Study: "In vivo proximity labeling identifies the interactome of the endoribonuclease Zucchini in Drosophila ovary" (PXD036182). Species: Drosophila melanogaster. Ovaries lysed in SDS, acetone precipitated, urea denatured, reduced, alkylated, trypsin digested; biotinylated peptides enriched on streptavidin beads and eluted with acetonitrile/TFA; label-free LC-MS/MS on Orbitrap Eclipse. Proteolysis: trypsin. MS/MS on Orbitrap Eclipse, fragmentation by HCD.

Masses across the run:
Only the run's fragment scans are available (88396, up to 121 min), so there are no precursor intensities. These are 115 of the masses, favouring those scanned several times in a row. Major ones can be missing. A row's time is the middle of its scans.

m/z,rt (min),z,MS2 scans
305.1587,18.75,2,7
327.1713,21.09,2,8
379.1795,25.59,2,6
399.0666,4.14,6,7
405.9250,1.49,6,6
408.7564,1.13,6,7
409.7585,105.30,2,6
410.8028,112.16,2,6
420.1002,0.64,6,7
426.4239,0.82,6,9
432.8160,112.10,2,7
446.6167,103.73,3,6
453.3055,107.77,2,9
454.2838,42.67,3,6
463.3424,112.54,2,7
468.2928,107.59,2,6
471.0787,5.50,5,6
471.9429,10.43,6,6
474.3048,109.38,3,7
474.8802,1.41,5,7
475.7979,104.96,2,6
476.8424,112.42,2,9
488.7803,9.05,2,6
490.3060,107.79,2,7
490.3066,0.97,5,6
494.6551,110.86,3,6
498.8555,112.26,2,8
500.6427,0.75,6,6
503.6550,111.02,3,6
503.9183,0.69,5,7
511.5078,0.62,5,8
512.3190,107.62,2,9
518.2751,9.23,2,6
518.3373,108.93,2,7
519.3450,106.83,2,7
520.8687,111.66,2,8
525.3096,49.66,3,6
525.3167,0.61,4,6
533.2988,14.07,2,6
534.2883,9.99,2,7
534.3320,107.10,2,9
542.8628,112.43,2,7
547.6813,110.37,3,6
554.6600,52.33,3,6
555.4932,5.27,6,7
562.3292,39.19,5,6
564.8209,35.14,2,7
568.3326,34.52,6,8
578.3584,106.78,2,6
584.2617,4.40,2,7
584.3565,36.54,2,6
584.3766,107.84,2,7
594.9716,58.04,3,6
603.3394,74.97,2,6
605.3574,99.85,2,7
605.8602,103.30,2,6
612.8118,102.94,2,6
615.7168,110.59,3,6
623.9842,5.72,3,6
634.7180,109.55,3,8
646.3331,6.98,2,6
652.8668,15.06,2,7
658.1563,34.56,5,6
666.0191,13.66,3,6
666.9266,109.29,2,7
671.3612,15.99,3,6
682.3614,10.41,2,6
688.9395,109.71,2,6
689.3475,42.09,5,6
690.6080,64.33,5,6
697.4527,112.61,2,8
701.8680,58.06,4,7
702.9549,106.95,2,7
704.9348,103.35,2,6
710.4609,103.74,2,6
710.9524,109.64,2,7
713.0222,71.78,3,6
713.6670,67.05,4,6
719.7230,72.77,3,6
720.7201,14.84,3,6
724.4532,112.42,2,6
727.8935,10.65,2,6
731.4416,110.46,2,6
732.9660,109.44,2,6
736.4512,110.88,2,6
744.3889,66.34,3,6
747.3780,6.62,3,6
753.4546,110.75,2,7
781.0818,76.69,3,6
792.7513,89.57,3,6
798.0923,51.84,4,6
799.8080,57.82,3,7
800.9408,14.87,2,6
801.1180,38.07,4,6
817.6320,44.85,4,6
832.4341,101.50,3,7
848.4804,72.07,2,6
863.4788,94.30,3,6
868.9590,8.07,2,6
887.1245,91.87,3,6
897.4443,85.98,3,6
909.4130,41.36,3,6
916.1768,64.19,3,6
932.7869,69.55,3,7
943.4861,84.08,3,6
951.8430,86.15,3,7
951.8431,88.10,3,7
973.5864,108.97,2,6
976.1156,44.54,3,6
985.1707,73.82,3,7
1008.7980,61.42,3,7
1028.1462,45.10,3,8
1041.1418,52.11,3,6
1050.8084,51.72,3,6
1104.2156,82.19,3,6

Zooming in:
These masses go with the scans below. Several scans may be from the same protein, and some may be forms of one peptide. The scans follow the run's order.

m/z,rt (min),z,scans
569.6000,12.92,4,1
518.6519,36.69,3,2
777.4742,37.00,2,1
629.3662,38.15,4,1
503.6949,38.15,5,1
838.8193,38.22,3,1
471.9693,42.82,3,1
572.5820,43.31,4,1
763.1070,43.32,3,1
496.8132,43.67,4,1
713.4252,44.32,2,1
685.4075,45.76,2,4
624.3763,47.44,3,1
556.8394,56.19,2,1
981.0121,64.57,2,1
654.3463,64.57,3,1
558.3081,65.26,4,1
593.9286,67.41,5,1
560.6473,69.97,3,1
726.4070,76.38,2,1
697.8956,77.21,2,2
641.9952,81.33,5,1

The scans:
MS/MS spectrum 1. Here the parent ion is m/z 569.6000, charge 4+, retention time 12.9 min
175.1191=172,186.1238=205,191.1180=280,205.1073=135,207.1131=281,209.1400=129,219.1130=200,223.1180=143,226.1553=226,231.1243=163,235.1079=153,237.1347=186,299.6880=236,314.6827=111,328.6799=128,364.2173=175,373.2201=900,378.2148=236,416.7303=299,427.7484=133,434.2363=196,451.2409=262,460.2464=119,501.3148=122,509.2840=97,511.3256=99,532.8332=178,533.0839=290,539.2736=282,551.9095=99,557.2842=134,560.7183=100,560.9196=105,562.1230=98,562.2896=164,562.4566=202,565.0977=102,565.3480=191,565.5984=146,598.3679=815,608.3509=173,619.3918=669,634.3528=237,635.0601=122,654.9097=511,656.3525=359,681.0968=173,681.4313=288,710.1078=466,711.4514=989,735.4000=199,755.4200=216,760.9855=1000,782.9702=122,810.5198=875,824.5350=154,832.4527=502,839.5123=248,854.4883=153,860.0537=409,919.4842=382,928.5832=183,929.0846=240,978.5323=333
Proposed sequence: FSGKHVVVIAERKILPKPTR 99%
Matched peaks: 175.1191 -> y1, 186.1238 -> internal GK, 207.1131 -> a2, 209.1400 -> internal HV-CO, 226.1553 -> internal PK, 235.1079 -> b2, 237.1347 -> internal HV, 299.6880 -> y5(2+), 328.6799 -> b6(2+), 373.2201 -> y3, 378.2148 -> b7(2+), 427.7484 -> b8(2+), 501.3148 -> y4, 532.8332 -> y19(4+), 533.0839 -> y19(4+) 13C, 539.2736 -> b5-H2O, 557.2842 -> b5, 565.0977 -> p-H2O(4+), 565.3480 -> p-NH3(4+), 565.5984 -> p-NH3(4+) 13C, 598.3679 -> y5, 619.3918 -> y10(2+), 635.0601 -> b17(3+), 654.9097 -> y11(2+), 656.3525 -> b6, 681.0968 -> y18(3+), 681.4313 -> y18(3+) 13C, 710.1078 -> y19(3+), 711.4514 -> y6, 755.4200 -> b7, 760.9855 -> y13(2+), 782.9702 -> b14(2+), 810.5198 -> y14(2+), 824.5350 -> y7, 839.5123 -> b15(2+), 854.4883 -> b8, 860.0537 -> y15(2+), 928.5832 -> y16(2+), 929.0846 -> y16(2+) 13C

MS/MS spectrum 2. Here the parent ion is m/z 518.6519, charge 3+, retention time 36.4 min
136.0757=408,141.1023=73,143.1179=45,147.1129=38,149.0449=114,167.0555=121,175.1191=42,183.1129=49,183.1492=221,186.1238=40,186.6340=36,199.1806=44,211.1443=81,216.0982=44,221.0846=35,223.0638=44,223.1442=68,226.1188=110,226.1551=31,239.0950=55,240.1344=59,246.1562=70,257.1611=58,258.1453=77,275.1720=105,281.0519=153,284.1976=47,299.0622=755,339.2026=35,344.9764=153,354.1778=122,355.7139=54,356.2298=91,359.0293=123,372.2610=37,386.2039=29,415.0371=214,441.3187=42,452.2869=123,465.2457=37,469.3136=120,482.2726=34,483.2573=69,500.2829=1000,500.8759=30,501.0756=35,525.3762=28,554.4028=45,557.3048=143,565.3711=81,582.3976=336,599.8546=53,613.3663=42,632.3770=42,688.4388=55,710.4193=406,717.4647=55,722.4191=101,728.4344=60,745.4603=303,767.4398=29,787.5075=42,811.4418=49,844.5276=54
Proposed sequence: (cam)-KAVIIYVPIPQQK 75%; else K(cam)AVIIYVPIPQQK 15%
Localization is not certain.
Matched peaks (first sequence): 136.0757 -> imm(Y), 147.1129 -> y1, 183.1492 -> internal PI-CO, 186.1238 -> b1, 211.1443 -> internal PI, 226.1188 -> internal PQ, 226.1551 -> b4-H2O(2+), 240.1344 -> b2-NH3, 257.1611 -> b2, 258.1453 -> y2-NH3, 275.1720 -> y2, 284.1976 -> internal AVI, 339.2026 -> b3-NH3, 354.1778 -> internal PQQ, 355.7139 -> y6(2+), 356.2298 -> b3, 386.2039 -> y3-NH3, 441.3187 -> a4, 452.2869 -> b4-NH3, 469.3136 -> b4, 482.2726 -> y4-H2O, 483.2573 -> y4-NH3, 500.2829 -> y4, 554.4028 -> a5, 565.3711 -> b5-NH3, 582.3976 -> b5, 613.3663 -> y5, 710.4193 -> y6, 717.4647 -> a6, 728.4344 -> b6-NH3, 745.4603 -> b6, 844.5276 -> b7

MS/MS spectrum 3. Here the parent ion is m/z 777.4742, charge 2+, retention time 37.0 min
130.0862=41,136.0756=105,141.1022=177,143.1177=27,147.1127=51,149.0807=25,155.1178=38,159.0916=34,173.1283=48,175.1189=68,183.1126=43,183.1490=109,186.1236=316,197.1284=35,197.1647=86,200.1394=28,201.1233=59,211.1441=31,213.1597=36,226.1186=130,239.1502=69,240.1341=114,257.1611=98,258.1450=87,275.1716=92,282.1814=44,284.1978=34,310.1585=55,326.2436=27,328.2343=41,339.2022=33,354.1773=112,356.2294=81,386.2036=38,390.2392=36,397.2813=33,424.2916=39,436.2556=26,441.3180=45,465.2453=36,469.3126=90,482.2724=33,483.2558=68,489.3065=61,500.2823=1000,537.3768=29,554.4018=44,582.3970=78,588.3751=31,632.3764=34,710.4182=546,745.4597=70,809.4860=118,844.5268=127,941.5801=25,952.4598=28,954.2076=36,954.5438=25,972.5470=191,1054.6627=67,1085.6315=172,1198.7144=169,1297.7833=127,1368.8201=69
Proposed sequence: (cam)-KAVIIYVPIPQQK 65%; else K(cam)AVIIYVPIPQQK 25%
Localization is not certain.
Matched peaks (first sequence): 130.0862 -> y1-NH3, 136.0756 -> imm(Y), 147.1127 -> y1, 183.1490 -> internal PI-CO, 186.1236 -> b1, 197.1284 -> internal VP, 211.1441 -> internal PI, 213.1597 -> internal VI, 226.1186 -> internal PQ, 239.1502 -> b2-H2O, 240.1341 -> b2-NH3, 257.1611 -> b2, 258.1450 -> y2-NH3, 275.1716 -> y2, 284.1978 -> internal AVI, 326.2436 -> internal VII, 328.2343 -> a3, 339.2022 -> b3-NH3, 354.1773 -> internal PQQ, 356.2294 -> b3, 386.2036 -> y3-NH3, 390.2392 -> internal IIY, 397.2813 -> internal AVII, 436.2556 -> internal PIPQ, 441.3180 -> a4, 469.3126 -> b4, 482.2724 -> y4-H2O, 483.2558 -> y4-NH3, 489.3065 -> internal VIIY, 500.2823 -> y4, 554.4018 -> a5, 582.3970 -> b5, 710.4182 -> y6, 745.4597 -> b6, 809.4860 -> y7, 844.5268 -> b7, 941.5801 -> b8, 972.5470 -> y8, 1054.6627 -> b9, 1085.6315 -> y9, 1198.7144 -> y10, 1297.7833 -> y11, 1368.8201 -> y12

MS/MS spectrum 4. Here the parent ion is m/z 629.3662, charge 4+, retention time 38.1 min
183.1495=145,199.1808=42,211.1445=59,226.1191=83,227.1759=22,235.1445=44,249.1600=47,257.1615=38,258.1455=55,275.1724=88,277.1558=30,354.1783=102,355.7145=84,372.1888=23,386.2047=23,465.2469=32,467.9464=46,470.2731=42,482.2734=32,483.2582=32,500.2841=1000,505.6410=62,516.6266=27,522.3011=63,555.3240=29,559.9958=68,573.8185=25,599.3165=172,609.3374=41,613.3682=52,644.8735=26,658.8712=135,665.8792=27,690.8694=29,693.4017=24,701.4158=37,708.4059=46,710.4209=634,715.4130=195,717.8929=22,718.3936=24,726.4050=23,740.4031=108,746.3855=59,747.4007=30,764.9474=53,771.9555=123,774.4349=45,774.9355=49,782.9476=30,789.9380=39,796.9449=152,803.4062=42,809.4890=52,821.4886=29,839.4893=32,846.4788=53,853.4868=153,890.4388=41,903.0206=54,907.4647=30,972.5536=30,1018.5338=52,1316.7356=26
Proposed sequence: AREIEFGSKKAVIIYVPIPQQK 99%
Matched peaks: 183.1495 -> internal PI-CO, 199.1808 -> internal II-CO, 211.1445 -> internal PI, 226.1191 -> internal PQ, 227.1759 -> internal II, 249.1600 -> internal IY-CO, 257.1615 -> y2-H2O, 258.1455 -> y2-NH3, 275.1724 -> y2, 277.1558 -> internal IY, 354.1783 -> internal PQQ, 355.7145 -> y6(2+), 386.2047 -> y3-NH3, 470.2731 -> b4, 482.2734 -> y4-H2O, 483.2582 -> y4-NH3, 500.2841 -> y4, 573.8185 -> b10(2+), 599.3165 -> b5, 609.3374 -> b11(2+), 613.3682 -> y5, 658.8712 -> b12(2+), 710.4209 -> y6, 715.4130 -> b13(2+), 718.3936 -> a6, 746.3855 -> b6, 771.9555 -> b14(2+), 803.4062 -> b7, 809.4890 -> y7, 853.4868 -> b15(2+), 890.4388 -> b8, 903.0206 -> b16(2+), 972.5536 -> y8, 1018.5338 -> b9, 1316.7356 -> b12

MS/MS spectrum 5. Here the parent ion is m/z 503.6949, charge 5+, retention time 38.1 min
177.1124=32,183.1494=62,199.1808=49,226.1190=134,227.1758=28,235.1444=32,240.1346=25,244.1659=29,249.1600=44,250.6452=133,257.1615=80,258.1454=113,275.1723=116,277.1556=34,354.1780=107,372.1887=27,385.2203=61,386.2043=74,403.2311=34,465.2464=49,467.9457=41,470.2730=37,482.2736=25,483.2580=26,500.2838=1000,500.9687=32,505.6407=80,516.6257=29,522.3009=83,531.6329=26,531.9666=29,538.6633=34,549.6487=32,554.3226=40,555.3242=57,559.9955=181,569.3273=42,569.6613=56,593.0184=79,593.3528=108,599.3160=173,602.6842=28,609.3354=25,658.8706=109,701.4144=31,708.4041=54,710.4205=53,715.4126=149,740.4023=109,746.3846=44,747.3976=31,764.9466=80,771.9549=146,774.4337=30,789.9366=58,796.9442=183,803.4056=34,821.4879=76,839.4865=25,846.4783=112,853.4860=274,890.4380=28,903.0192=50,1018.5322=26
Same neutral mass as scan 4, at another charge and at about the same time. Recurring here: scan 4's b12(2+), b13(2+), b14(2+), b15(2+), b16(2+), y2, y4 and y6.
Proposed sequence: AREIEFGSKKAVIIYVPIPQQK 99%
Matched peaks: 199.1808 -> internal II-CO, 226.1190 -> internal PQ, 227.1758 -> internal II, 249.1600 -> internal IY-CO, 250.6452 -> y4(2+), 257.1615 -> y2-H2O, 258.1454 -> y2-NH3, 275.1723 -> y2, 277.1556 -> internal IY, 354.1780 -> internal PQQ, 385.2203 -> y3-H2O, 386.2043 -> y3-NH3, 403.2311 -> y3, 470.2730 -> b4, 482.2736 -> y4-H2O, 483.2580 -> y4-NH3, 500.2838 -> y4, 569.3273 -> b15(3+), 569.6613 -> b15(3+) 13C, 599.3160 -> b5, 609.3354 -> b11(2+), 658.8706 -> b12(2+), 710.4205 -> y6, 715.4126 -> b13(2+), 746.3846 -> b6, 771.9549 -> b14(2+), 803.4056 -> b7, 853.4860 -> b15(2+), 890.4380 -> b8, 903.0192 -> b16(2+), 1018.5322 -> b9

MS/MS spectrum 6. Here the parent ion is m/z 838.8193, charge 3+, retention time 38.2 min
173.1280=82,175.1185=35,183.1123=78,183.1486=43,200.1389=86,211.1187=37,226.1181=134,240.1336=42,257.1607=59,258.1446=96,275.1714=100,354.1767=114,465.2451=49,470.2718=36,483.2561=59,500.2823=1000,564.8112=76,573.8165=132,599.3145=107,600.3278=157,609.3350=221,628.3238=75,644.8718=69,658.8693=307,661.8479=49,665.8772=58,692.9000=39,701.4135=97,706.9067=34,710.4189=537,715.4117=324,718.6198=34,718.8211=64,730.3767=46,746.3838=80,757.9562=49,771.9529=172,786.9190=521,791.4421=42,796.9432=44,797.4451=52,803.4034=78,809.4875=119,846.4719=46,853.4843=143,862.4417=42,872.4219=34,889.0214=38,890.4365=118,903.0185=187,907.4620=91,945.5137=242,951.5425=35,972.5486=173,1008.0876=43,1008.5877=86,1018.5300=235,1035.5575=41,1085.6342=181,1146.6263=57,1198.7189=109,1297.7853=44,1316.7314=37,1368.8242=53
Same neutral mass as scan 4, at another charge and at about the same time. The peaks in common include that scan's b14(2+), b15(2+), b16(2+), y2, y4, y6, y7 and y8.
Proposed sequence: AREIEFGSKKAVIIYVPIPQQK 99%
Matched peaks: 200.1389 -> internal KA, 211.1187 -> b2-NH3, 226.1181 -> internal PQ, 257.1607 -> y2-H2O, 258.1446 -> y2-NH3, 275.1714 -> y2, 354.1767 -> internal PQQ, 470.2718 -> b4, 483.2561 -> y4-NH3, 500.2823 -> y4, 564.8112 -> b10-H2O(2+), 573.8165 -> b10(2+), 599.3145 -> b5, 600.3278 -> b11-H2O(2+), 609.3350 -> b11(2+), 658.8693 -> b12(2+), 710.4189 -> y6, 715.4117 -> b13(2+), 746.3838 -> b6, 771.9529 -> b14(2+), 803.4034 -> b7, 809.4875 -> y7, 853.4843 -> b15(2+), 862.4417 -> a8, 872.4219 -> b8-H2O, 890.4365 -> b8, 903.0185 -> b16(2+), 951.5425 -> b17(2+), 972.5486 -> y8, 1008.0876 -> b18(2+), 1008.5877 -> b18(2+) 13C, 1018.5300 -> b9, 1085.6342 -> y9, 1146.6263 -> b10, 1198.7189 -> y10, 1297.7853 -> y11, 1316.7314 -> b12, 1368.8242 -> y12

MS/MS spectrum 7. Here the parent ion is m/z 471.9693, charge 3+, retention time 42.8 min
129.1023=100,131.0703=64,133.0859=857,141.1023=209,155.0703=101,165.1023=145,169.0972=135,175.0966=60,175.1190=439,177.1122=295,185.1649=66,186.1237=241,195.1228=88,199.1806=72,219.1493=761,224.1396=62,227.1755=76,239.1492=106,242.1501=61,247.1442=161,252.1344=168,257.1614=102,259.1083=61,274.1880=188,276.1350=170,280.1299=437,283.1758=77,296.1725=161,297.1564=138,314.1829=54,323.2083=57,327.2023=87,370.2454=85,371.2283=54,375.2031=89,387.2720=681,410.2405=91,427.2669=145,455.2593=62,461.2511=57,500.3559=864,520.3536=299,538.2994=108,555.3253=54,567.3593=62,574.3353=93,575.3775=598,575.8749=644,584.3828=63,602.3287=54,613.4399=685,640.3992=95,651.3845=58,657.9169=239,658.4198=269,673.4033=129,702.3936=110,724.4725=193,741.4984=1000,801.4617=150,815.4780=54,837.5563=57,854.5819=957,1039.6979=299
Proposed sequence: VFQK(cam)IQIILVR 90%
Matched peaks: 175.1190 -> y1, 199.1806 -> internal II-CO, 219.1493 -> a2, 227.1755 -> internal II, 242.1501 -> internal IQ, 247.1442 -> b2, 257.1614 -> y2-NH3, 274.1880 -> y2, 276.1350 -> internal FQ, 314.1829 -> internal QK(cam), 370.2454 -> y3-NH3, 375.2031 -> b3, 387.2720 -> y3, 427.2669 -> internal QK(cam)I, 461.2511 -> internal FQK(cam), 500.3559 -> y4, 520.3536 -> y8(2+), 555.3253 -> internal QK(cam)IQ, 574.3353 -> internal FQK(cam)I, 575.8749 -> y9-NH3(2+), 584.3828 -> y9(2+), 613.4399 -> y5, 657.9169 -> y10(2+), 658.4198 -> y10(2+) 13C, 673.4033 -> b5, 724.4725 -> y6-NH3, 741.4984 -> y6, 801.4617 -> b6, 837.5563 -> y7-NH3, 854.5819 -> y7, 1039.6979 -> y8

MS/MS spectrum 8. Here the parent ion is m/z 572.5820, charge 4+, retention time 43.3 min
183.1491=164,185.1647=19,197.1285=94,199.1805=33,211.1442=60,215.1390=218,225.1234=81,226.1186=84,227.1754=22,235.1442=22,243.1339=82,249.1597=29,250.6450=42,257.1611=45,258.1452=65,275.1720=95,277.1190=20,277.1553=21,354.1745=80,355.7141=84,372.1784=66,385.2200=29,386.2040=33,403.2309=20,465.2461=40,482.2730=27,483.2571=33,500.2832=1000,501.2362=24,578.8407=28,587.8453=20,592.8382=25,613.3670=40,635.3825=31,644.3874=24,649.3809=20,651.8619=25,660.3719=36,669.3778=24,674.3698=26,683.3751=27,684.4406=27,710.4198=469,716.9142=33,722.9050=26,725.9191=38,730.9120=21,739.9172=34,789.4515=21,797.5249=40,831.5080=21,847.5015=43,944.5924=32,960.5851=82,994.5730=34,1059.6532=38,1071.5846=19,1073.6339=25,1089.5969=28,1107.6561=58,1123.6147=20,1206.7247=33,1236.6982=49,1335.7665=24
Relative to scan 4, this peptide measures about 227.14 Da lighter. Shared peaks include that scan's y2, y4, y5, y6 and y6(2+). Moved by the same mass, divided by the ion's charge: that scan's b4 to 243.1339 (b2 here), b5 to 372.1784 (b3 here), b12 to 1089.5969 (b10 here), b15(2+) to 739.9172 (b13(2+) here), b16(2+) to 789.4515 (b14(2+) here).
Proposed sequence: EIEFGSKKAVIIYVPIPQQK 90%
Matched peaks: 183.1491 -> internal PI-CO, 197.1285 -> internal VP, 199.1805 -> internal II-CO, 211.1442 -> internal PI, 215.1390 -> a2, 225.1234 -> b2-H2O, 226.1186 -> internal PQ, 227.1754 -> internal II, 243.1339 -> b2, 249.1597 -> internal IY-CO, 250.6450 -> y4(2+), 257.1611 -> y2-H2O, 258.1452 -> y2-NH3, 275.1720 -> y2, 277.1190 -> internal EF, 277.1553 -> internal IY, 354.1745 -> internal PQQ, 355.7141 -> y6(2+), 372.1784 -> b3, 385.2200 -> y3-H2O, 386.2040 -> y3-NH3, 403.2309 -> y3, 482.2730 -> y4-H2O, 483.2571 -> y4-NH3, 500.2832 -> y4, 501.2362 -> b4-H2O, 592.8382 -> b11-H2O(2+), 613.3670 -> y5, 649.3809 -> b12-H2O(2+), 710.4198 -> y6, 730.9120 -> b13-H2O(2+), 739.9172 -> b13(2+), 789.4515 -> b14(2+), 1071.5846 -> b10-H2O, 1089.5969 -> b10

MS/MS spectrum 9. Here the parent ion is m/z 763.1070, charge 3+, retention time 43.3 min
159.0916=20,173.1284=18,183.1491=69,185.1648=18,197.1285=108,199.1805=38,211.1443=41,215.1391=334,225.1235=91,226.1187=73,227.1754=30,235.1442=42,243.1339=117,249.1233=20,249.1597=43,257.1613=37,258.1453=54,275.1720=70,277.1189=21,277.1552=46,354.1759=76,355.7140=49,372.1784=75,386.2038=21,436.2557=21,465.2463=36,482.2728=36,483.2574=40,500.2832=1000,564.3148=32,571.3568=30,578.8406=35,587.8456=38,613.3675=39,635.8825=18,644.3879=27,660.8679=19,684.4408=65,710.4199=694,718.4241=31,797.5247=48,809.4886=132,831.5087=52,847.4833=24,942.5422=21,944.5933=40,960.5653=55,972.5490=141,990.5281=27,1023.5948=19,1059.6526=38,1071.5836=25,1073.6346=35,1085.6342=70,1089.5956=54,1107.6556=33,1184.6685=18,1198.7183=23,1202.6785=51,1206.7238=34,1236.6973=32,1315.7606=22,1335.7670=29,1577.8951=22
Same neutral mass as scan 8, in a different charge state and at about the same time. The peaks in common include that scan's b2, b3, b10, y2, y4, y5, y6 and y6(2+).
Proposed sequence: EIEFGSKKAVIIYVPIPQQK 99%
Matched peaks: 183.1491 -> internal PI-CO, 197.1285 -> internal VP, 199.1805 -> internal II-CO, 211.1443 -> internal PI, 215.1391 -> a2, 225.1235 -> b2-H2O, 226.1187 -> internal PQ, 227.1754 -> internal II, 243.1339 -> b2, 249.1233 -> internal EF-CO, 249.1597 -> internal IY-CO, 257.1613 -> y2-H2O, 258.1453 -> y2-NH3, 275.1720 -> y2, 277.1189 -> internal EF, 277.1552 -> internal IY, 354.1759 -> internal PQQ, 355.7140 -> y6(2+), 372.1784 -> b3, 386.2038 -> y3-NH3, 436.2557 -> internal PIPQ, 482.2728 -> y4-H2O, 483.2574 -> y4-NH3, 500.2832 -> y4, 564.3148 -> internal PIPQQ, 613.3675 -> y5, 710.4199 -> y6, 809.4886 -> y7, 972.5490 -> y8, 990.5281 -> b9, 1071.5836 -> b10-H2O, 1085.6342 -> y9, 1089.5956 -> b10, 1184.6685 -> b11-H2O, 1198.7183 -> y10, 1202.6785 -> b11, 1315.7606 -> b12, 1577.8951 -> b14

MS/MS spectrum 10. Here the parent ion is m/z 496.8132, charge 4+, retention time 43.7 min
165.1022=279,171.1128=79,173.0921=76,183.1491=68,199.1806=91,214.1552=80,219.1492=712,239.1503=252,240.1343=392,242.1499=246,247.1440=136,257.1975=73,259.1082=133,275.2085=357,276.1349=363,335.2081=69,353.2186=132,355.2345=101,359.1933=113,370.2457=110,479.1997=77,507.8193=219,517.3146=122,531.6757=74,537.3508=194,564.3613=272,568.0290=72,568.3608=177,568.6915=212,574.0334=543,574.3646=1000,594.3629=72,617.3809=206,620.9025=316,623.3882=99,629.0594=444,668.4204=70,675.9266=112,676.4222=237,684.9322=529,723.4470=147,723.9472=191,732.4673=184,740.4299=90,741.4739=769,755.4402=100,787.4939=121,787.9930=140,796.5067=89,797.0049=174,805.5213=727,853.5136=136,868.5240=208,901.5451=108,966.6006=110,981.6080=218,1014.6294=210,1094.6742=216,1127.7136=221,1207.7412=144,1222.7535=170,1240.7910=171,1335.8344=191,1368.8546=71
Proposed sequence: VFQKIQIILVRELEKK 99%
Matched peaks: 214.1552 -> internal IQ-CO, 219.1492 -> a2, 242.1499 -> internal IQ, 247.1440 -> b2, 257.1975 -> y2-H2O, 275.2085 -> y2, 276.1349 -> internal FQ, 355.2345 -> internal IQI, 370.2457 -> internal QKI, 507.8193 -> y8(2+), 517.3146 -> internal FQKI, 537.3508 -> y13(3+), 564.3613 -> y9(2+), 620.9025 -> y10(2+), 629.0594 -> y15(3+), 675.9266 -> y11-H2O(2+), 676.4222 -> y11-NH3(2+), 684.9322 -> y11(2+), 732.4673 -> y12-H2O(2+), 741.4739 -> y12(2+), 797.0049 -> y13-NH3(2+), 805.5213 -> y13(2+), 901.5451 -> y7, 1014.6294 -> y8, 1127.7136 -> y9, 1240.7910 -> y10, 1368.8546 -> y11

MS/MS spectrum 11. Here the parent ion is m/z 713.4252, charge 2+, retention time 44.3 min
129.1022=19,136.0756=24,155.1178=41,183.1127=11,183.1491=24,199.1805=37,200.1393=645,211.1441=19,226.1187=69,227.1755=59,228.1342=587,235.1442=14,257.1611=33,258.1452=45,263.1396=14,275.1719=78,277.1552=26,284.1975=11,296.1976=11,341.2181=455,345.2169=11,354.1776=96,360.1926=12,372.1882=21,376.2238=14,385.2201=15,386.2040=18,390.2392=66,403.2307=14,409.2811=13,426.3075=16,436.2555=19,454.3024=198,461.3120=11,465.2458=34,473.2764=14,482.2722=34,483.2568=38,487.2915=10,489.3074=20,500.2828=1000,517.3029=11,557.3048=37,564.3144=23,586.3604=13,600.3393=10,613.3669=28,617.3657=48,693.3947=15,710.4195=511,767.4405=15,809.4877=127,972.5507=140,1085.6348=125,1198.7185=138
Compared with scan 8, this peptide measures about 861.46 Da lighter. Shared peaks include that scan's y2, y3, y4, y5 and y6. Shifted by that mass: that scan's b10 to 228.1342 (b2 here).
Proposed sequence: (cam)-AVIIYVPIPQQK 75%; else something else 25%
Matched peaks: 129.1022 -> y1-H2O, 136.0756 -> imm(Y), 183.1491 -> internal PI-CO, 199.1805 -> internal II-CO, 200.1393 -> a2, 211.1441 -> internal PI, 226.1187 -> internal PQ, 227.1755 -> internal II, 228.1342 -> b2, 235.1442 -> internal YV-CO, 257.1611 -> y2-H2O, 258.1452 -> y2-NH3, 263.1396 -> internal YV, 275.1719 -> y2, 277.1552 -> internal IY, 341.2181 -> b3, 354.1776 -> internal PQQ, 360.1926 -> internal YVP, 376.2238 -> internal IYV, 385.2201 -> y3-H2O, 386.2040 -> y3-NH3, 390.2392 -> internal IIY, 403.2307 -> y3, 426.3075 -> a4, 436.2555 -> internal PIPQ, 454.3024 -> b4, 473.2764 -> internal IYVP, 482.2722 -> y4-H2O, 483.2568 -> y4-NH3, 489.3074 -> internal VIIY, 500.2828 -> y4, 564.3144 -> internal PIPQQ, 613.3669 -> y5, 617.3657 -> b5, 693.3947 -> y6-NH3, 710.4195 -> y6, 809.4877 -> y7, 972.5507 -> y8, 1085.6348 -> y9, 1198.7185 -> y10

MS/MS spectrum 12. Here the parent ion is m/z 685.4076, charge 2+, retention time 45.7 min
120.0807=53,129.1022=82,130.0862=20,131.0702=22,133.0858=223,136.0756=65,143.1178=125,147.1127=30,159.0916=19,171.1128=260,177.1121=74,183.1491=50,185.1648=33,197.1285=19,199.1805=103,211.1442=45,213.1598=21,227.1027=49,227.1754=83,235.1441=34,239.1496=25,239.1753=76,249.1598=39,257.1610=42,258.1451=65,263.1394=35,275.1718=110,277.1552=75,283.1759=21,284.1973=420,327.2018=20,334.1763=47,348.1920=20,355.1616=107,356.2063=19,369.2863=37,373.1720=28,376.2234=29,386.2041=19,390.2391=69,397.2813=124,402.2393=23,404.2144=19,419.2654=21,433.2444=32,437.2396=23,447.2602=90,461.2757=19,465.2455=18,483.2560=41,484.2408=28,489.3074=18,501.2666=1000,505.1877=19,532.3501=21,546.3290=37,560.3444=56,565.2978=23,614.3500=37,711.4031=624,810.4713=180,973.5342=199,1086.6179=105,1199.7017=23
Proposed sequence: AVIIYVPIPQ(deam)QK 98%
Matched peaks: 129.1022 -> y1-H2O, 130.0862 -> y1-NH3, 136.0756 -> imm(Y), 143.1178 -> a2, 147.1127 -> y1, 171.1128 -> b2, 183.1491 -> internal PI-CO, 185.1648 -> internal VI-CO, 197.1285 -> internal VP, 199.1805 -> internal II-CO, 211.1442 -> internal PI, 213.1598 -> internal VI, 227.1027 -> internal PQ(deam), 227.1754 -> internal II, 235.1441 -> internal YV-CO, 249.1598 -> internal IY-CO, 257.1610 -> y2-H2O, 258.1451 -> y2-NH3, 263.1394 -> internal YV, 275.1718 -> y2, 277.1552 -> internal IY, 284.1973 -> b3, 355.1616 -> internal PQ(deam)Q, 356.2063 -> y6(2+), 369.2863 -> a4, 376.2234 -> internal IYV, 386.2041 -> y3-H2O, 390.2391 -> internal IIY, 397.2813 -> b4, 404.2144 -> y3, 437.2396 -> internal PIPQ(deam), 483.2560 -> y4-H2O, 484.2408 -> y4-NH3, 489.3074 -> internal VIIY, 501.2666 -> y4, 532.3501 -> a5, 560.3444 -> b5, 565.2978 -> internal PIPQ(deam)Q, 614.3500 -> y5, 711.4031 -> y6, 810.4713 -> y7, 973.5342 -> y8, 1086.6179 -> y9, 1199.7017 -> y10

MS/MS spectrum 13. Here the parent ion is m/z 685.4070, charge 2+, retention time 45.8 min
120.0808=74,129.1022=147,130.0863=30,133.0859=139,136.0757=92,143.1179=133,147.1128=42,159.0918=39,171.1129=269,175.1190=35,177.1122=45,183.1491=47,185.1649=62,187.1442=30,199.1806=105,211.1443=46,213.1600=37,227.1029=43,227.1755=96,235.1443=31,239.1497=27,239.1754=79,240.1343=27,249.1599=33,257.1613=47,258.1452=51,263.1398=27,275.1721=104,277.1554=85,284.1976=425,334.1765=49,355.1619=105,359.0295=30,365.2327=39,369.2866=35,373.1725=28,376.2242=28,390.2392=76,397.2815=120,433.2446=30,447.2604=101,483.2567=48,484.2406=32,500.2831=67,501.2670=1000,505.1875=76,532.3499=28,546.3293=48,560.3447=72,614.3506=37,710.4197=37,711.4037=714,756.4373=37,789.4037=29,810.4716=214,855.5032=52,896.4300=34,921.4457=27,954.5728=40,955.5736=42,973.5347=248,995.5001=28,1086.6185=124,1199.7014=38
The same precursor as scan 12 and at about the same time. Recurring here: that scan's y2, y4, y5, y6, y7, y8, y9 and y10.
Proposed sequence: AVIIYVPIPQ(deam)QK 95%
Matched peaks: 129.1022 -> y1-H2O, 130.0863 -> y1-NH3, 136.0757 -> imm(Y), 143.1179 -> a2, 147.1128 -> y1, 171.1129 -> b2, 183.1491 -> internal PI-CO, 185.1649 -> internal VI-CO, 199.1806 -> internal II-CO, 211.1443 -> internal PI, 213.1600 -> internal VI, 227.1029 -> internal PQ(deam), 227.1755 -> internal II, 235.1443 -> internal YV-CO, 249.1599 -> internal IY-CO, 257.1613 -> y2-H2O, 258.1452 -> y2-NH3, 263.1398 -> internal YV, 275.1721 -> y2, 277.1554 -> internal IY, 284.1976 -> b3, 355.1619 -> internal PQ(deam)Q, 369.2866 -> a4, 376.2242 -> internal IYV, 390.2392 -> internal IIY, 397.2815 -> b4, 483.2567 -> y4-H2O, 484.2406 -> y4-NH3, 501.2670 -> y4, 532.3499 -> a5, 560.3447 -> b5, 614.3506 -> y5, 711.4037 -> y6, 810.4716 -> y7, 973.5347 -> y8, 1086.6185 -> y9, 1199.7014 -> y10

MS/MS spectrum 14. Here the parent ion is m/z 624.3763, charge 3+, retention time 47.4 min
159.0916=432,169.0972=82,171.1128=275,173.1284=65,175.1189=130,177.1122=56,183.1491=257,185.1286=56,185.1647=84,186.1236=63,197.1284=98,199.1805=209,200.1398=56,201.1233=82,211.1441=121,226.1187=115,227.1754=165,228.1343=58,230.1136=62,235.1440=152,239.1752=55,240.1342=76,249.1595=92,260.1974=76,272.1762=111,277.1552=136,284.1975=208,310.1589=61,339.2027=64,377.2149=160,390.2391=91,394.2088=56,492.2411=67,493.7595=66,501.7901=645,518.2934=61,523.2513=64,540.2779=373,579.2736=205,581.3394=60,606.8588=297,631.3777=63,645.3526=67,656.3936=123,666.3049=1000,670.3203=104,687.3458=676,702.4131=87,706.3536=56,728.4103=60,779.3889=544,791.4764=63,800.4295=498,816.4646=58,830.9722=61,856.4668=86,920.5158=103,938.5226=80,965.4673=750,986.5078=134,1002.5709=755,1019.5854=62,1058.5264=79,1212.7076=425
Relative to scan 12, the neutral mass is about 501.31 Da heavier. Shared peaks include that scan's b2 and b3. Shifted by that mass, divided by the ion's charge: scan 12's y4 to 1002.5709 (y8 here), y6 to 1212.7076 (y10 here), y6(2+) to 606.8588 (y10(2+) here).
Proposed sequence: AVIIYVPIPQQKVFQK 90%
Matched peaks: 171.1128 -> b2, 284.1975 -> b3, 339.2027 -> internal IPQ, 390.2391 -> internal IIY, 501.7901 -> y8(2+), 581.3394 -> internal PQQKV, 606.8588 -> y10(2+), 656.3936 -> y11(2+), 728.4103 -> internal PQQKVF, 1002.5709 -> y8, 1212.7076 -> y10

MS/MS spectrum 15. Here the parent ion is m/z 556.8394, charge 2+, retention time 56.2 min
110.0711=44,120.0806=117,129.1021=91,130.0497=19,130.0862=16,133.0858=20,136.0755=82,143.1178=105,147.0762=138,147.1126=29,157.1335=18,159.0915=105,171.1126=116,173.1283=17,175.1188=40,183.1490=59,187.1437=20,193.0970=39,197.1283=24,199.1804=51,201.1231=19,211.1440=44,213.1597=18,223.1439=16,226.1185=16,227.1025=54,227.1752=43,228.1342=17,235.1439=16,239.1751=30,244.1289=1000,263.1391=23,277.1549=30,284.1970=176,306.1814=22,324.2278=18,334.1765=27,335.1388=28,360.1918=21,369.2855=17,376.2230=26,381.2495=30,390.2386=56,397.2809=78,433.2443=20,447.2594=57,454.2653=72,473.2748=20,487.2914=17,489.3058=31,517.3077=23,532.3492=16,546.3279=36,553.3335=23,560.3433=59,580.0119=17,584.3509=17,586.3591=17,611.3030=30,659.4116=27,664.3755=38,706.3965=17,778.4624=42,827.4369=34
Against scan 14, the neutral mass is about 758.44 Da lighter. The peaks in common include that scan's b2 and b3. Moved by the same mass: scan 14's y8 to 244.1289 (y2 here), y10 to 454.2653 (y4 here).
Proposed sequence: AVIIYVPIPQ 99%
Matched peaks: 130.0497 -> y1-NH3, 136.0755 -> imm(Y), 143.1178 -> a2, 147.0762 -> y1, 171.1126 -> b2, 183.1490 -> internal PI-CO, 197.1283 -> internal VP, 199.1804 -> internal II-CO, 211.1440 -> internal PI, 213.1597 -> internal VI, 226.1185 -> y2-H2O, 227.1025 -> y2-NH3, 227.1752 -> internal II, 235.1439 -> internal YV-CO, 244.1289 -> y2, 263.1391 -> internal YV, 277.1549 -> internal IY, 284.1970 -> b3, 360.1918 -> internal YVP, 369.2855 -> a4, 376.2230 -> internal IYV, 390.2386 -> internal IIY, 397.2809 -> b4, 454.2653 -> y4, 473.2748 -> internal IYVP, 489.3058 -> internal VIIY, 532.3492 -> a5, 553.3335 -> y5, 560.3433 -> b5, 659.4116 -> b6

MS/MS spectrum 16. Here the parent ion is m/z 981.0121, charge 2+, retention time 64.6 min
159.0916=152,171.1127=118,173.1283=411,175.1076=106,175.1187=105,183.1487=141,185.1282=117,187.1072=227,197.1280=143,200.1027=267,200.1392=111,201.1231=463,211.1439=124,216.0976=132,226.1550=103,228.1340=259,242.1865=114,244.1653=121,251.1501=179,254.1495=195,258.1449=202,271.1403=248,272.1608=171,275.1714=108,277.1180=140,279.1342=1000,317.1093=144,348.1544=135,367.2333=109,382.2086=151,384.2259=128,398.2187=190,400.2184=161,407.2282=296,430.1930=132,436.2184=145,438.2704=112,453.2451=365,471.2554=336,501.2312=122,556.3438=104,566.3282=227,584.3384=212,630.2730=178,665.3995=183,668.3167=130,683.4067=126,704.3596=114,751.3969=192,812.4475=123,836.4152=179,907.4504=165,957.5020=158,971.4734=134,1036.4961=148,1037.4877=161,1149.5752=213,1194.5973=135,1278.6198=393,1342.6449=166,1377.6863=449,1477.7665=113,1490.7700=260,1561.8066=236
Proposed sequence: SIAQALVELEANSDLKPY 99%
Matched peaks: 173.1283 -> a2, 185.1282 -> internal IA, 200.1027 -> internal AQ, 201.1231 -> b2, 226.1550 -> internal KP, 242.1865 -> internal LK, 244.1653 -> a3, 254.1495 -> b3-H2O, 271.1403 -> internal AQA, 272.1608 -> b3, 279.1342 -> y2, 317.1093 -> internal NSD, 382.2086 -> b4-H2O, 384.2259 -> internal IAQA, 400.2184 -> b4, 407.2282 -> y3, 430.1930 -> internal NSDL, 453.2451 -> b5-H2O, 471.2554 -> b5, 556.3438 -> a6, 566.3282 -> b6-H2O, 584.3384 -> b6, 665.3995 -> b7-H2O, 683.4067 -> b7, 704.3596 -> y6-H2O, 812.4475 -> b8, 836.4152 -> y7, 907.4504 -> y8, 1036.4961 -> y9, 1149.5752 -> y10, 1278.6198 -> y11, 1377.6863 -> y12, 1490.7700 -> y13, 1561.8066 -> y14

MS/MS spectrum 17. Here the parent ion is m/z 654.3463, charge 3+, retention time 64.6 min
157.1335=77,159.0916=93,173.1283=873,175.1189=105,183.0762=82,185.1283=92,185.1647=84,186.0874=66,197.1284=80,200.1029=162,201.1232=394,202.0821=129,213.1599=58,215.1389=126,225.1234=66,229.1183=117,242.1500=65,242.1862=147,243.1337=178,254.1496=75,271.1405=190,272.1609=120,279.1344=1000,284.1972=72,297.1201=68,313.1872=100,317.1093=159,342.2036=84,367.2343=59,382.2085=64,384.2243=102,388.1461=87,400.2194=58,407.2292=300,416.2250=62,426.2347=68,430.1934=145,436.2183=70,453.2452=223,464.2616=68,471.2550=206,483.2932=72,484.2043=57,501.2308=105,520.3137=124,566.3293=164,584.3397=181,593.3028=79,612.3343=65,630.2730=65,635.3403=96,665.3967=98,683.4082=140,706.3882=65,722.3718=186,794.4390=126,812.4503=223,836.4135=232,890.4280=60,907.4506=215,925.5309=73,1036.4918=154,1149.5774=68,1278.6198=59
Same neutral mass as scan 16, at another charge and at about the same time. Shared peaks include that scan's b8, y2, y3, y7, y8, y9, y10 and y11.
Proposed sequence: SIAQALVELEANSDLKPY 99%
Matched peaks: 157.1335 -> internal IA-CO, 173.1283 -> a2, 185.1283 -> internal IA, 185.1647 -> internal LV-CO, 186.0874 -> internal AN, 200.1029 -> internal AQ, 201.1232 -> b2, 202.0821 -> internal NS, 213.1599 -> internal LV, 215.1389 -> internal EL-CO, 225.1234 -> internal EL-H2O, 229.1183 -> internal VE, 242.1862 -> internal LK, 243.1337 -> internal EL, 254.1496 -> b3-H2O, 271.1405 -> internal AQA, 272.1609 -> b3, 279.1344 -> y2, 284.1972 -> internal ALV, 313.1872 -> internal IAQ, 317.1093 -> internal NSD, 342.2036 -> internal LVE, 382.2085 -> b4-H2O, 384.2243 -> internal IAQA, 388.1461 -> internal ANSD, 400.2194 -> b4, 407.2292 -> y3, 430.1934 -> internal NSDL, 453.2452 -> b5-H2O, 471.2550 -> b5, 520.3137 -> y4, 566.3293 -> b6-H2O, 584.3397 -> b6, 635.3403 -> y5, 665.3967 -> b7-H2O, 683.4082 -> b7, 722.3718 -> y6, 794.4390 -> b8-H2O, 812.4503 -> b8, 836.4135 -> y7, 890.4280 -> y8-NH3, 907.4506 -> y8, 925.5309 -> b9, 1036.4918 -> y9, 1149.5774 -> y10, 1278.6198 -> y11

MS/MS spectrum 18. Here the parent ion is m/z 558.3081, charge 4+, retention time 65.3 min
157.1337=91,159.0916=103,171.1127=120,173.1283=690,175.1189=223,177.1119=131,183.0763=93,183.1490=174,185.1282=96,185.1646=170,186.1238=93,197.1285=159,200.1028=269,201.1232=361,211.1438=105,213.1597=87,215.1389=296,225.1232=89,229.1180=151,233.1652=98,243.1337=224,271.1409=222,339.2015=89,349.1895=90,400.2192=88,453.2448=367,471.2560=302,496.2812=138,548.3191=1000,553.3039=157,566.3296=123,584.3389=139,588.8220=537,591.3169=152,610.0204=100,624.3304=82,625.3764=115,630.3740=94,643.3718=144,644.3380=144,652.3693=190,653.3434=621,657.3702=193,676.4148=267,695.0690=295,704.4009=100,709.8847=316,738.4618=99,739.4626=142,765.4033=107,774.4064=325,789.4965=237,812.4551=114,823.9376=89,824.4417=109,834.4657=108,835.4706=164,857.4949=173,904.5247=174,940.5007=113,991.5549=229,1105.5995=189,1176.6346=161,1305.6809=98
Compared with scan 17, this peptide measures about 269.19 Da heavier. Recurring here: that scan's b2, b4, b5, b6 and b8. Shifted by that mass: scan 17's y2 to 548.3191 (y4 here), y3 to 676.4148 (y5 here), y4 to 789.4965 (y6 here), y5 to 904.5247 (y7 here), y6 to 991.5549 (y8 here).
Proposed sequence: SIAQALVELEANSDLKPYLR 99%
Matched peaks: 157.1337 -> internal IA-CO, 173.1283 -> a2, 175.1189 -> y1, 185.1282 -> internal IA, 185.1646 -> internal LV-CO, 200.1028 -> internal AQ, 201.1232 -> b2, 213.1597 -> internal LV, 215.1389 -> internal EL-CO, 225.1232 -> internal EL-H2O, 229.1180 -> internal VE, 243.1337 -> internal EL, 271.1409 -> internal AQA, 400.2192 -> b4, 453.2448 -> b5-H2O, 471.2560 -> b5, 496.2812 -> y8(2+), 548.3191 -> y4, 553.3039 -> y9(2+), 566.3296 -> b6-H2O, 584.3389 -> b6, 588.8220 -> y10(2+), 644.3380 -> y11-H2O(2+), 653.3434 -> y11(2+), 676.4148 -> y5, 709.8847 -> y12(2+), 765.4033 -> y13-H2O(2+), 774.4064 -> y13(2+), 789.4965 -> y6, 812.4551 -> b8, 823.9376 -> y14(2+), 824.4417 -> y14(2+) 13C, 904.5247 -> y7, 991.5549 -> y8, 1105.5995 -> y9, 1176.6346 -> y10, 1305.6809 -> y11

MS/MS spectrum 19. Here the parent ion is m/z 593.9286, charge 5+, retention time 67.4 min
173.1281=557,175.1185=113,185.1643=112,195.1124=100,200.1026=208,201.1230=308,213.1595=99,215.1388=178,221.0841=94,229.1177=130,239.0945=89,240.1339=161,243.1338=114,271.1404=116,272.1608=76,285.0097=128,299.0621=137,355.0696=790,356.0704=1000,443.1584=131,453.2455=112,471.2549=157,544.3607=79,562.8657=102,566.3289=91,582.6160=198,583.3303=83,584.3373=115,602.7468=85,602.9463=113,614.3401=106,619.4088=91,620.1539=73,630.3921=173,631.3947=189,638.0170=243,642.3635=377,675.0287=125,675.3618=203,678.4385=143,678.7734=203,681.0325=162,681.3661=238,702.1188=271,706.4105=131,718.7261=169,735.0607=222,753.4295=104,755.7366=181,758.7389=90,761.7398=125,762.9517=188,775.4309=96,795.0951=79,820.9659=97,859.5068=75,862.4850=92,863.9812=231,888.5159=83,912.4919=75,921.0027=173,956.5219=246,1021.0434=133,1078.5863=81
Relative to scan 18, the neutral mass is about 735.40 Da heavier. Recurring here: scan 18's b2, b5, b6 and y1. Moved by the same mass, divided by the ion's charge: scan 18's y8(2+) to 863.9812 (y14(2+) here), y9(2+) to 921.0027 (y15(2+) here), y10(2+) to 956.5219 (y16(2+) here), y11(2+) to 1021.0434 (y17(2+) here).
Proposed sequence: SIAQALVELEANSDLKPYLRDLHITR 99%
Matched peaks: 173.1281 -> a2, 175.1185 -> y1, 201.1230 -> b2, 271.1404 -> internal AQA, 272.1608 -> b3, 453.2455 -> b5-H2O, 471.2549 -> b5, 566.3289 -> b6-H2O, 584.3373 -> b6, 614.3401 -> y15(3+), 638.0170 -> y16(3+), 642.3635 -> y10(2+), 681.0325 -> y17(3+), 681.3661 -> y17(3+) 13C, 706.4105 -> y11(2+), 718.7261 -> y18(3+), 761.7398 -> y19(3+), 762.9517 -> y12(2+), 863.9812 -> y14(2+), 912.4919 -> y15-NH3(2+), 921.0027 -> y15(2+), 956.5219 -> y16(2+), 1021.0434 -> y17(2+)

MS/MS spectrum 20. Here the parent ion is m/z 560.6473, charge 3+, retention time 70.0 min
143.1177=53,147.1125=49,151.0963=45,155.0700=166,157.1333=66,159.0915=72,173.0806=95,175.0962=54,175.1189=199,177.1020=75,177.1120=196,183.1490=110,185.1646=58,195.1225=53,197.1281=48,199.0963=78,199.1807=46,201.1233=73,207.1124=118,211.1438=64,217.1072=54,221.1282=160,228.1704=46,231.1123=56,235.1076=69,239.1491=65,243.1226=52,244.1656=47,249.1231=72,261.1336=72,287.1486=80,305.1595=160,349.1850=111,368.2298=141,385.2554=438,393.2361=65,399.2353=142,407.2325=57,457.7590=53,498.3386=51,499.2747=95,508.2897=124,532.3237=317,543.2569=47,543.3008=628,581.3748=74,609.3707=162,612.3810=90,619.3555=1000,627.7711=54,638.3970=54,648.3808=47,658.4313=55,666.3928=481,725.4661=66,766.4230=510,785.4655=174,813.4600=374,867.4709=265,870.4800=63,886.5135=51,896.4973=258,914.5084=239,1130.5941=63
Proposed sequence: ERLPLGFTFSFPLR 99%
Matched peaks: 175.1189 -> y1, 183.1490 -> internal LP-CO, 207.1124 -> internal FS-CO, 211.1438 -> internal LP, 221.1282 -> internal FT-CO, 231.1123 -> internal FT-H2O, 235.1076 -> internal FS, 249.1231 -> internal FT, 368.2298 -> y3-NH3, 385.2554 -> y3, 399.2353 -> b3, 407.2325 -> b7(2+), 457.7590 -> b8(2+), 532.3237 -> y4, 581.3748 -> a5, 609.3707 -> b5, 619.3555 -> y5, 638.3970 -> a6, 648.3808 -> b6-H2O, 666.3928 -> b6, 766.4230 -> y6, 785.4655 -> a7, 813.4600 -> b7, 867.4709 -> y7, 886.5135 -> a8, 896.4973 -> b8-H2O, 914.5084 -> b8, 1130.5941 -> b10-H2O

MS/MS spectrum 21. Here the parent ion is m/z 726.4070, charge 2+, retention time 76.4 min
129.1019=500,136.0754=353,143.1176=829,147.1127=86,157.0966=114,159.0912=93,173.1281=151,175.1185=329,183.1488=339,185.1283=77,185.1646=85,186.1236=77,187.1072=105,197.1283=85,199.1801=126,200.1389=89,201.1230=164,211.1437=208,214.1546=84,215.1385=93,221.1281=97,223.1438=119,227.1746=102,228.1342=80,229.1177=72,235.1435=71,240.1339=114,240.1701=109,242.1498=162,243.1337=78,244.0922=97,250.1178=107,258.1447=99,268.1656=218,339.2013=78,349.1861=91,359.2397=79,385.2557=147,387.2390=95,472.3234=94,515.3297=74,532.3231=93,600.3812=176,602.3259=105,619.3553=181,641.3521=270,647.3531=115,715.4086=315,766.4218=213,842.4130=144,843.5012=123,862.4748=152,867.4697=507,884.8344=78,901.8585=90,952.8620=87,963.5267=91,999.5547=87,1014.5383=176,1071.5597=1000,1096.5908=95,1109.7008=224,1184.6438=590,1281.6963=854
Against scan 20, this peptide measures about 228.12 Da lighter. Recurring here: scan 20's y1, y3, y4, y5, y6 and y7.
Proposed sequence: (cam)-LPLGFTFSFPLR 80%; else something else 20%
Matched peaks: 143.1176 -> a1, 175.1185 -> y1, 183.1488 -> internal PL-CO, 211.1437 -> internal PL, 240.1701 -> a2, 268.1656 -> b2, 385.2557 -> y3, 532.3231 -> y4, 602.3259 -> y5-NH3, 619.3553 -> y5, 641.3521 -> y11(2+), 766.4218 -> y6, 867.4697 -> y7, 1014.5383 -> y8, 1071.5597 -> y9, 1184.6438 -> y10, 1281.6963 -> y11

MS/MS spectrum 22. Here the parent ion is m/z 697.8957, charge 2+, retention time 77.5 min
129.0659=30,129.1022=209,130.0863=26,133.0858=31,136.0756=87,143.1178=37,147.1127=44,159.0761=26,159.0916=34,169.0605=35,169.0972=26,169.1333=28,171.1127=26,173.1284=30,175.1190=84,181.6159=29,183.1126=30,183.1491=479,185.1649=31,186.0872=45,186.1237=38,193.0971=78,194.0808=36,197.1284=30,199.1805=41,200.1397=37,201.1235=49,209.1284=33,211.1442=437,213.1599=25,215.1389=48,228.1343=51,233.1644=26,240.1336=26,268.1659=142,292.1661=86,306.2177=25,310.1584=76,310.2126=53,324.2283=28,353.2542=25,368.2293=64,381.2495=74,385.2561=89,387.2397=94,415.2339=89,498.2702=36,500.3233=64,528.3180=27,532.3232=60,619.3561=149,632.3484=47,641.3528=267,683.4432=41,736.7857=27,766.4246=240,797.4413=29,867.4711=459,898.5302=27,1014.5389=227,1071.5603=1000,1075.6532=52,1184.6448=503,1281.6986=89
Against scan 20, the neutral mass is about 285.14 Da lighter. Shared peaks include scan 20's y1, y3, y4, y5, y6 and y7. Moved by the same mass: that scan's b5 to 324.2283 (b3 here), b6 to 381.2495 (b4 here), b7 to 528.3180 (b5 here).
Proposed sequence: LPLGFTFSFPLR 99%
Matched peaks: 143.1178 -> internal LG-CO, 171.1127 -> internal LG, 175.1190 -> y1, 183.1491 -> a2, 211.1442 -> b2, 268.1659 -> internal PLG, 306.2177 -> b3-H2O, 324.2283 -> b3, 353.2542 -> a4, 368.2293 -> y3-NH3, 381.2495 -> b4, 385.2561 -> y3, 415.2339 -> internal PLGF, 500.3233 -> a5, 528.3180 -> b5, 532.3232 -> y4, 619.3561 -> y5, 632.3484 -> y11-H2O(2+), 641.3528 -> y11(2+), 766.4246 -> y6, 867.4711 -> y7, 1014.5389 -> y8, 1071.5603 -> y9, 1184.6448 -> y10, 1281.6986 -> y11

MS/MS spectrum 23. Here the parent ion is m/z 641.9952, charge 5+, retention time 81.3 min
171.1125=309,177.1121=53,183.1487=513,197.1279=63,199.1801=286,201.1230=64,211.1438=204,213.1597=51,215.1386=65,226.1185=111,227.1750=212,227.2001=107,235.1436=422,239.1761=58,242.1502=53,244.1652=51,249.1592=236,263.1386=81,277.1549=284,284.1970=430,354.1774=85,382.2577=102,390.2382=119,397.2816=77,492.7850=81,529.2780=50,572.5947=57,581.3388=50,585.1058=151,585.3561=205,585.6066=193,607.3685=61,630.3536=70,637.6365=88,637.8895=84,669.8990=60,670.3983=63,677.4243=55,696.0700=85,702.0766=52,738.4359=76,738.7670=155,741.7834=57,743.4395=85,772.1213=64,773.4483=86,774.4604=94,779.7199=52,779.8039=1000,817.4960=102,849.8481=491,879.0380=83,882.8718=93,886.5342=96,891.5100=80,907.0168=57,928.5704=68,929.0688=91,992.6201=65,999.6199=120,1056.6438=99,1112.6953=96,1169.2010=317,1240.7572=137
Compared with scan 14, this peptide measures about 1334.83 Da heavier. Shared peaks include scan 14's b2 and b3. Shifted by that mass, divided by the ion's charge: that scan's y8(2+) to 1169.2010 (y19(2+) here).
Proposed sequence: AVIIYVPIPQQKVFQKIQIILVRELEK 99%
Matched peaks: 171.1125 -> b2, 183.1487 -> internal PI-CO, 197.1279 -> internal VP, 199.1801 -> internal II-CO, 211.1438 -> internal PI, 213.1597 -> internal VI, 226.1185 -> internal PQ, 227.1750 -> internal II, 235.1436 -> internal YV-CO, 242.1502 -> internal IQ, 249.1592 -> internal IY-CO, 263.1386 -> internal YV, 277.1549 -> internal IY, 284.1970 -> b3, 354.1774 -> internal PQQ, 390.2382 -> internal IIY, 397.2816 -> b4, 581.3388 -> internal PQQKV, 585.3561 -> y24(5+), 677.4243 -> y11(2+), 773.4483 -> y6, 779.8039 -> y19(3+), 817.4960 -> y20(3+), 849.8481 -> y21(3+), 879.0380 -> y14(2+), 882.8718 -> y22(3+), 886.5342 -> y7, 928.5704 -> y15(2+), 929.0688 -> y15(2+) 13C, 992.6201 -> y16(2+), 999.6199 -> y8, 1056.6438 -> y17(2+), 1112.6953 -> y9, 1169.2010 -> y19(2+), 1240.7572 -> y10

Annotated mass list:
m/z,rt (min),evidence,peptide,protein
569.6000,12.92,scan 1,FSGKHVVVIAERKILPKPTR,RpS7
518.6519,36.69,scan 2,(cam)-KAVIIYVPIPQQK (site uncertain),RpS7
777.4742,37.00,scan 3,(cam)-KAVIIYVPIPQQK (site uncertain),RpS7
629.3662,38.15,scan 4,AREIEFGSKKAVIIYVPIPQQK,RpS7
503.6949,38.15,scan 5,AREIEFGSKKAVIIYVPIPQQK,RpS7
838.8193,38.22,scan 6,AREIEFGSKKAVIIYVPIPQQK,RpS7
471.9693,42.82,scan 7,VFQK(cam)IQIILVR,RpS7
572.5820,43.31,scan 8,EIEFGSKKAVIIYVPIPQQK,RpS7
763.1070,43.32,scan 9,EIEFGSKKAVIIYVPIPQQK,RpS7
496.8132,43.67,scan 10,VFQKIQIILVRELEKK,RpS7
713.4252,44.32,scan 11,(cam)-AVIIYVPIPQQK (uncertain),"RpS7, if the peptide is right"
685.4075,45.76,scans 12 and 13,AVIIYVPIPQ(deam)QK,RpS7
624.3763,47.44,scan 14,AVIIYVPIPQQKVFQK,RpS7
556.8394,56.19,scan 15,AVIIYVPIPQ,RpS7
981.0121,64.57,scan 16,SIAQALVELEANSDLKPY,RpS7
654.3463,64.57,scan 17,SIAQALVELEANSDLKPY,RpS7
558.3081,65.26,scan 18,SIAQALVELEANSDLKPYLR,RpS7
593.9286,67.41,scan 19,SIAQALVELEANSDLKPYLRDLHITR,RpS7
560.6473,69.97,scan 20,ERLPLGFTFSFPLR,Hex-A
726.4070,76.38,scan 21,(cam)-LPLGFTFSFPLR (uncertain),"Hex-A, if the peptide is right"
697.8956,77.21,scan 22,LPLGFTFSFPLR,Hex-A
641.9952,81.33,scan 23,AVIIYVPIPQQKVFQKIQIILVRELEK,RpS7

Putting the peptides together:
- Scans 1, 2, 3, 4, 5, 6, 7, 8, 9, 10, 12, 13, 14, 15, 16, 17, 18, 19 and 23: 13 peptides of Small ribosomal subunit protein eS7 (RpS7, Q9VA91). These scans cover residues 21-104 of its 194 residues. Scan 11 may belong here too.
- Scans 20 and 22: 2 peptides of Phosphotransferase (Hex-A, Q9W330). These scans cover residues 217-230 of its 541 residues. Scan 21 may belong here too.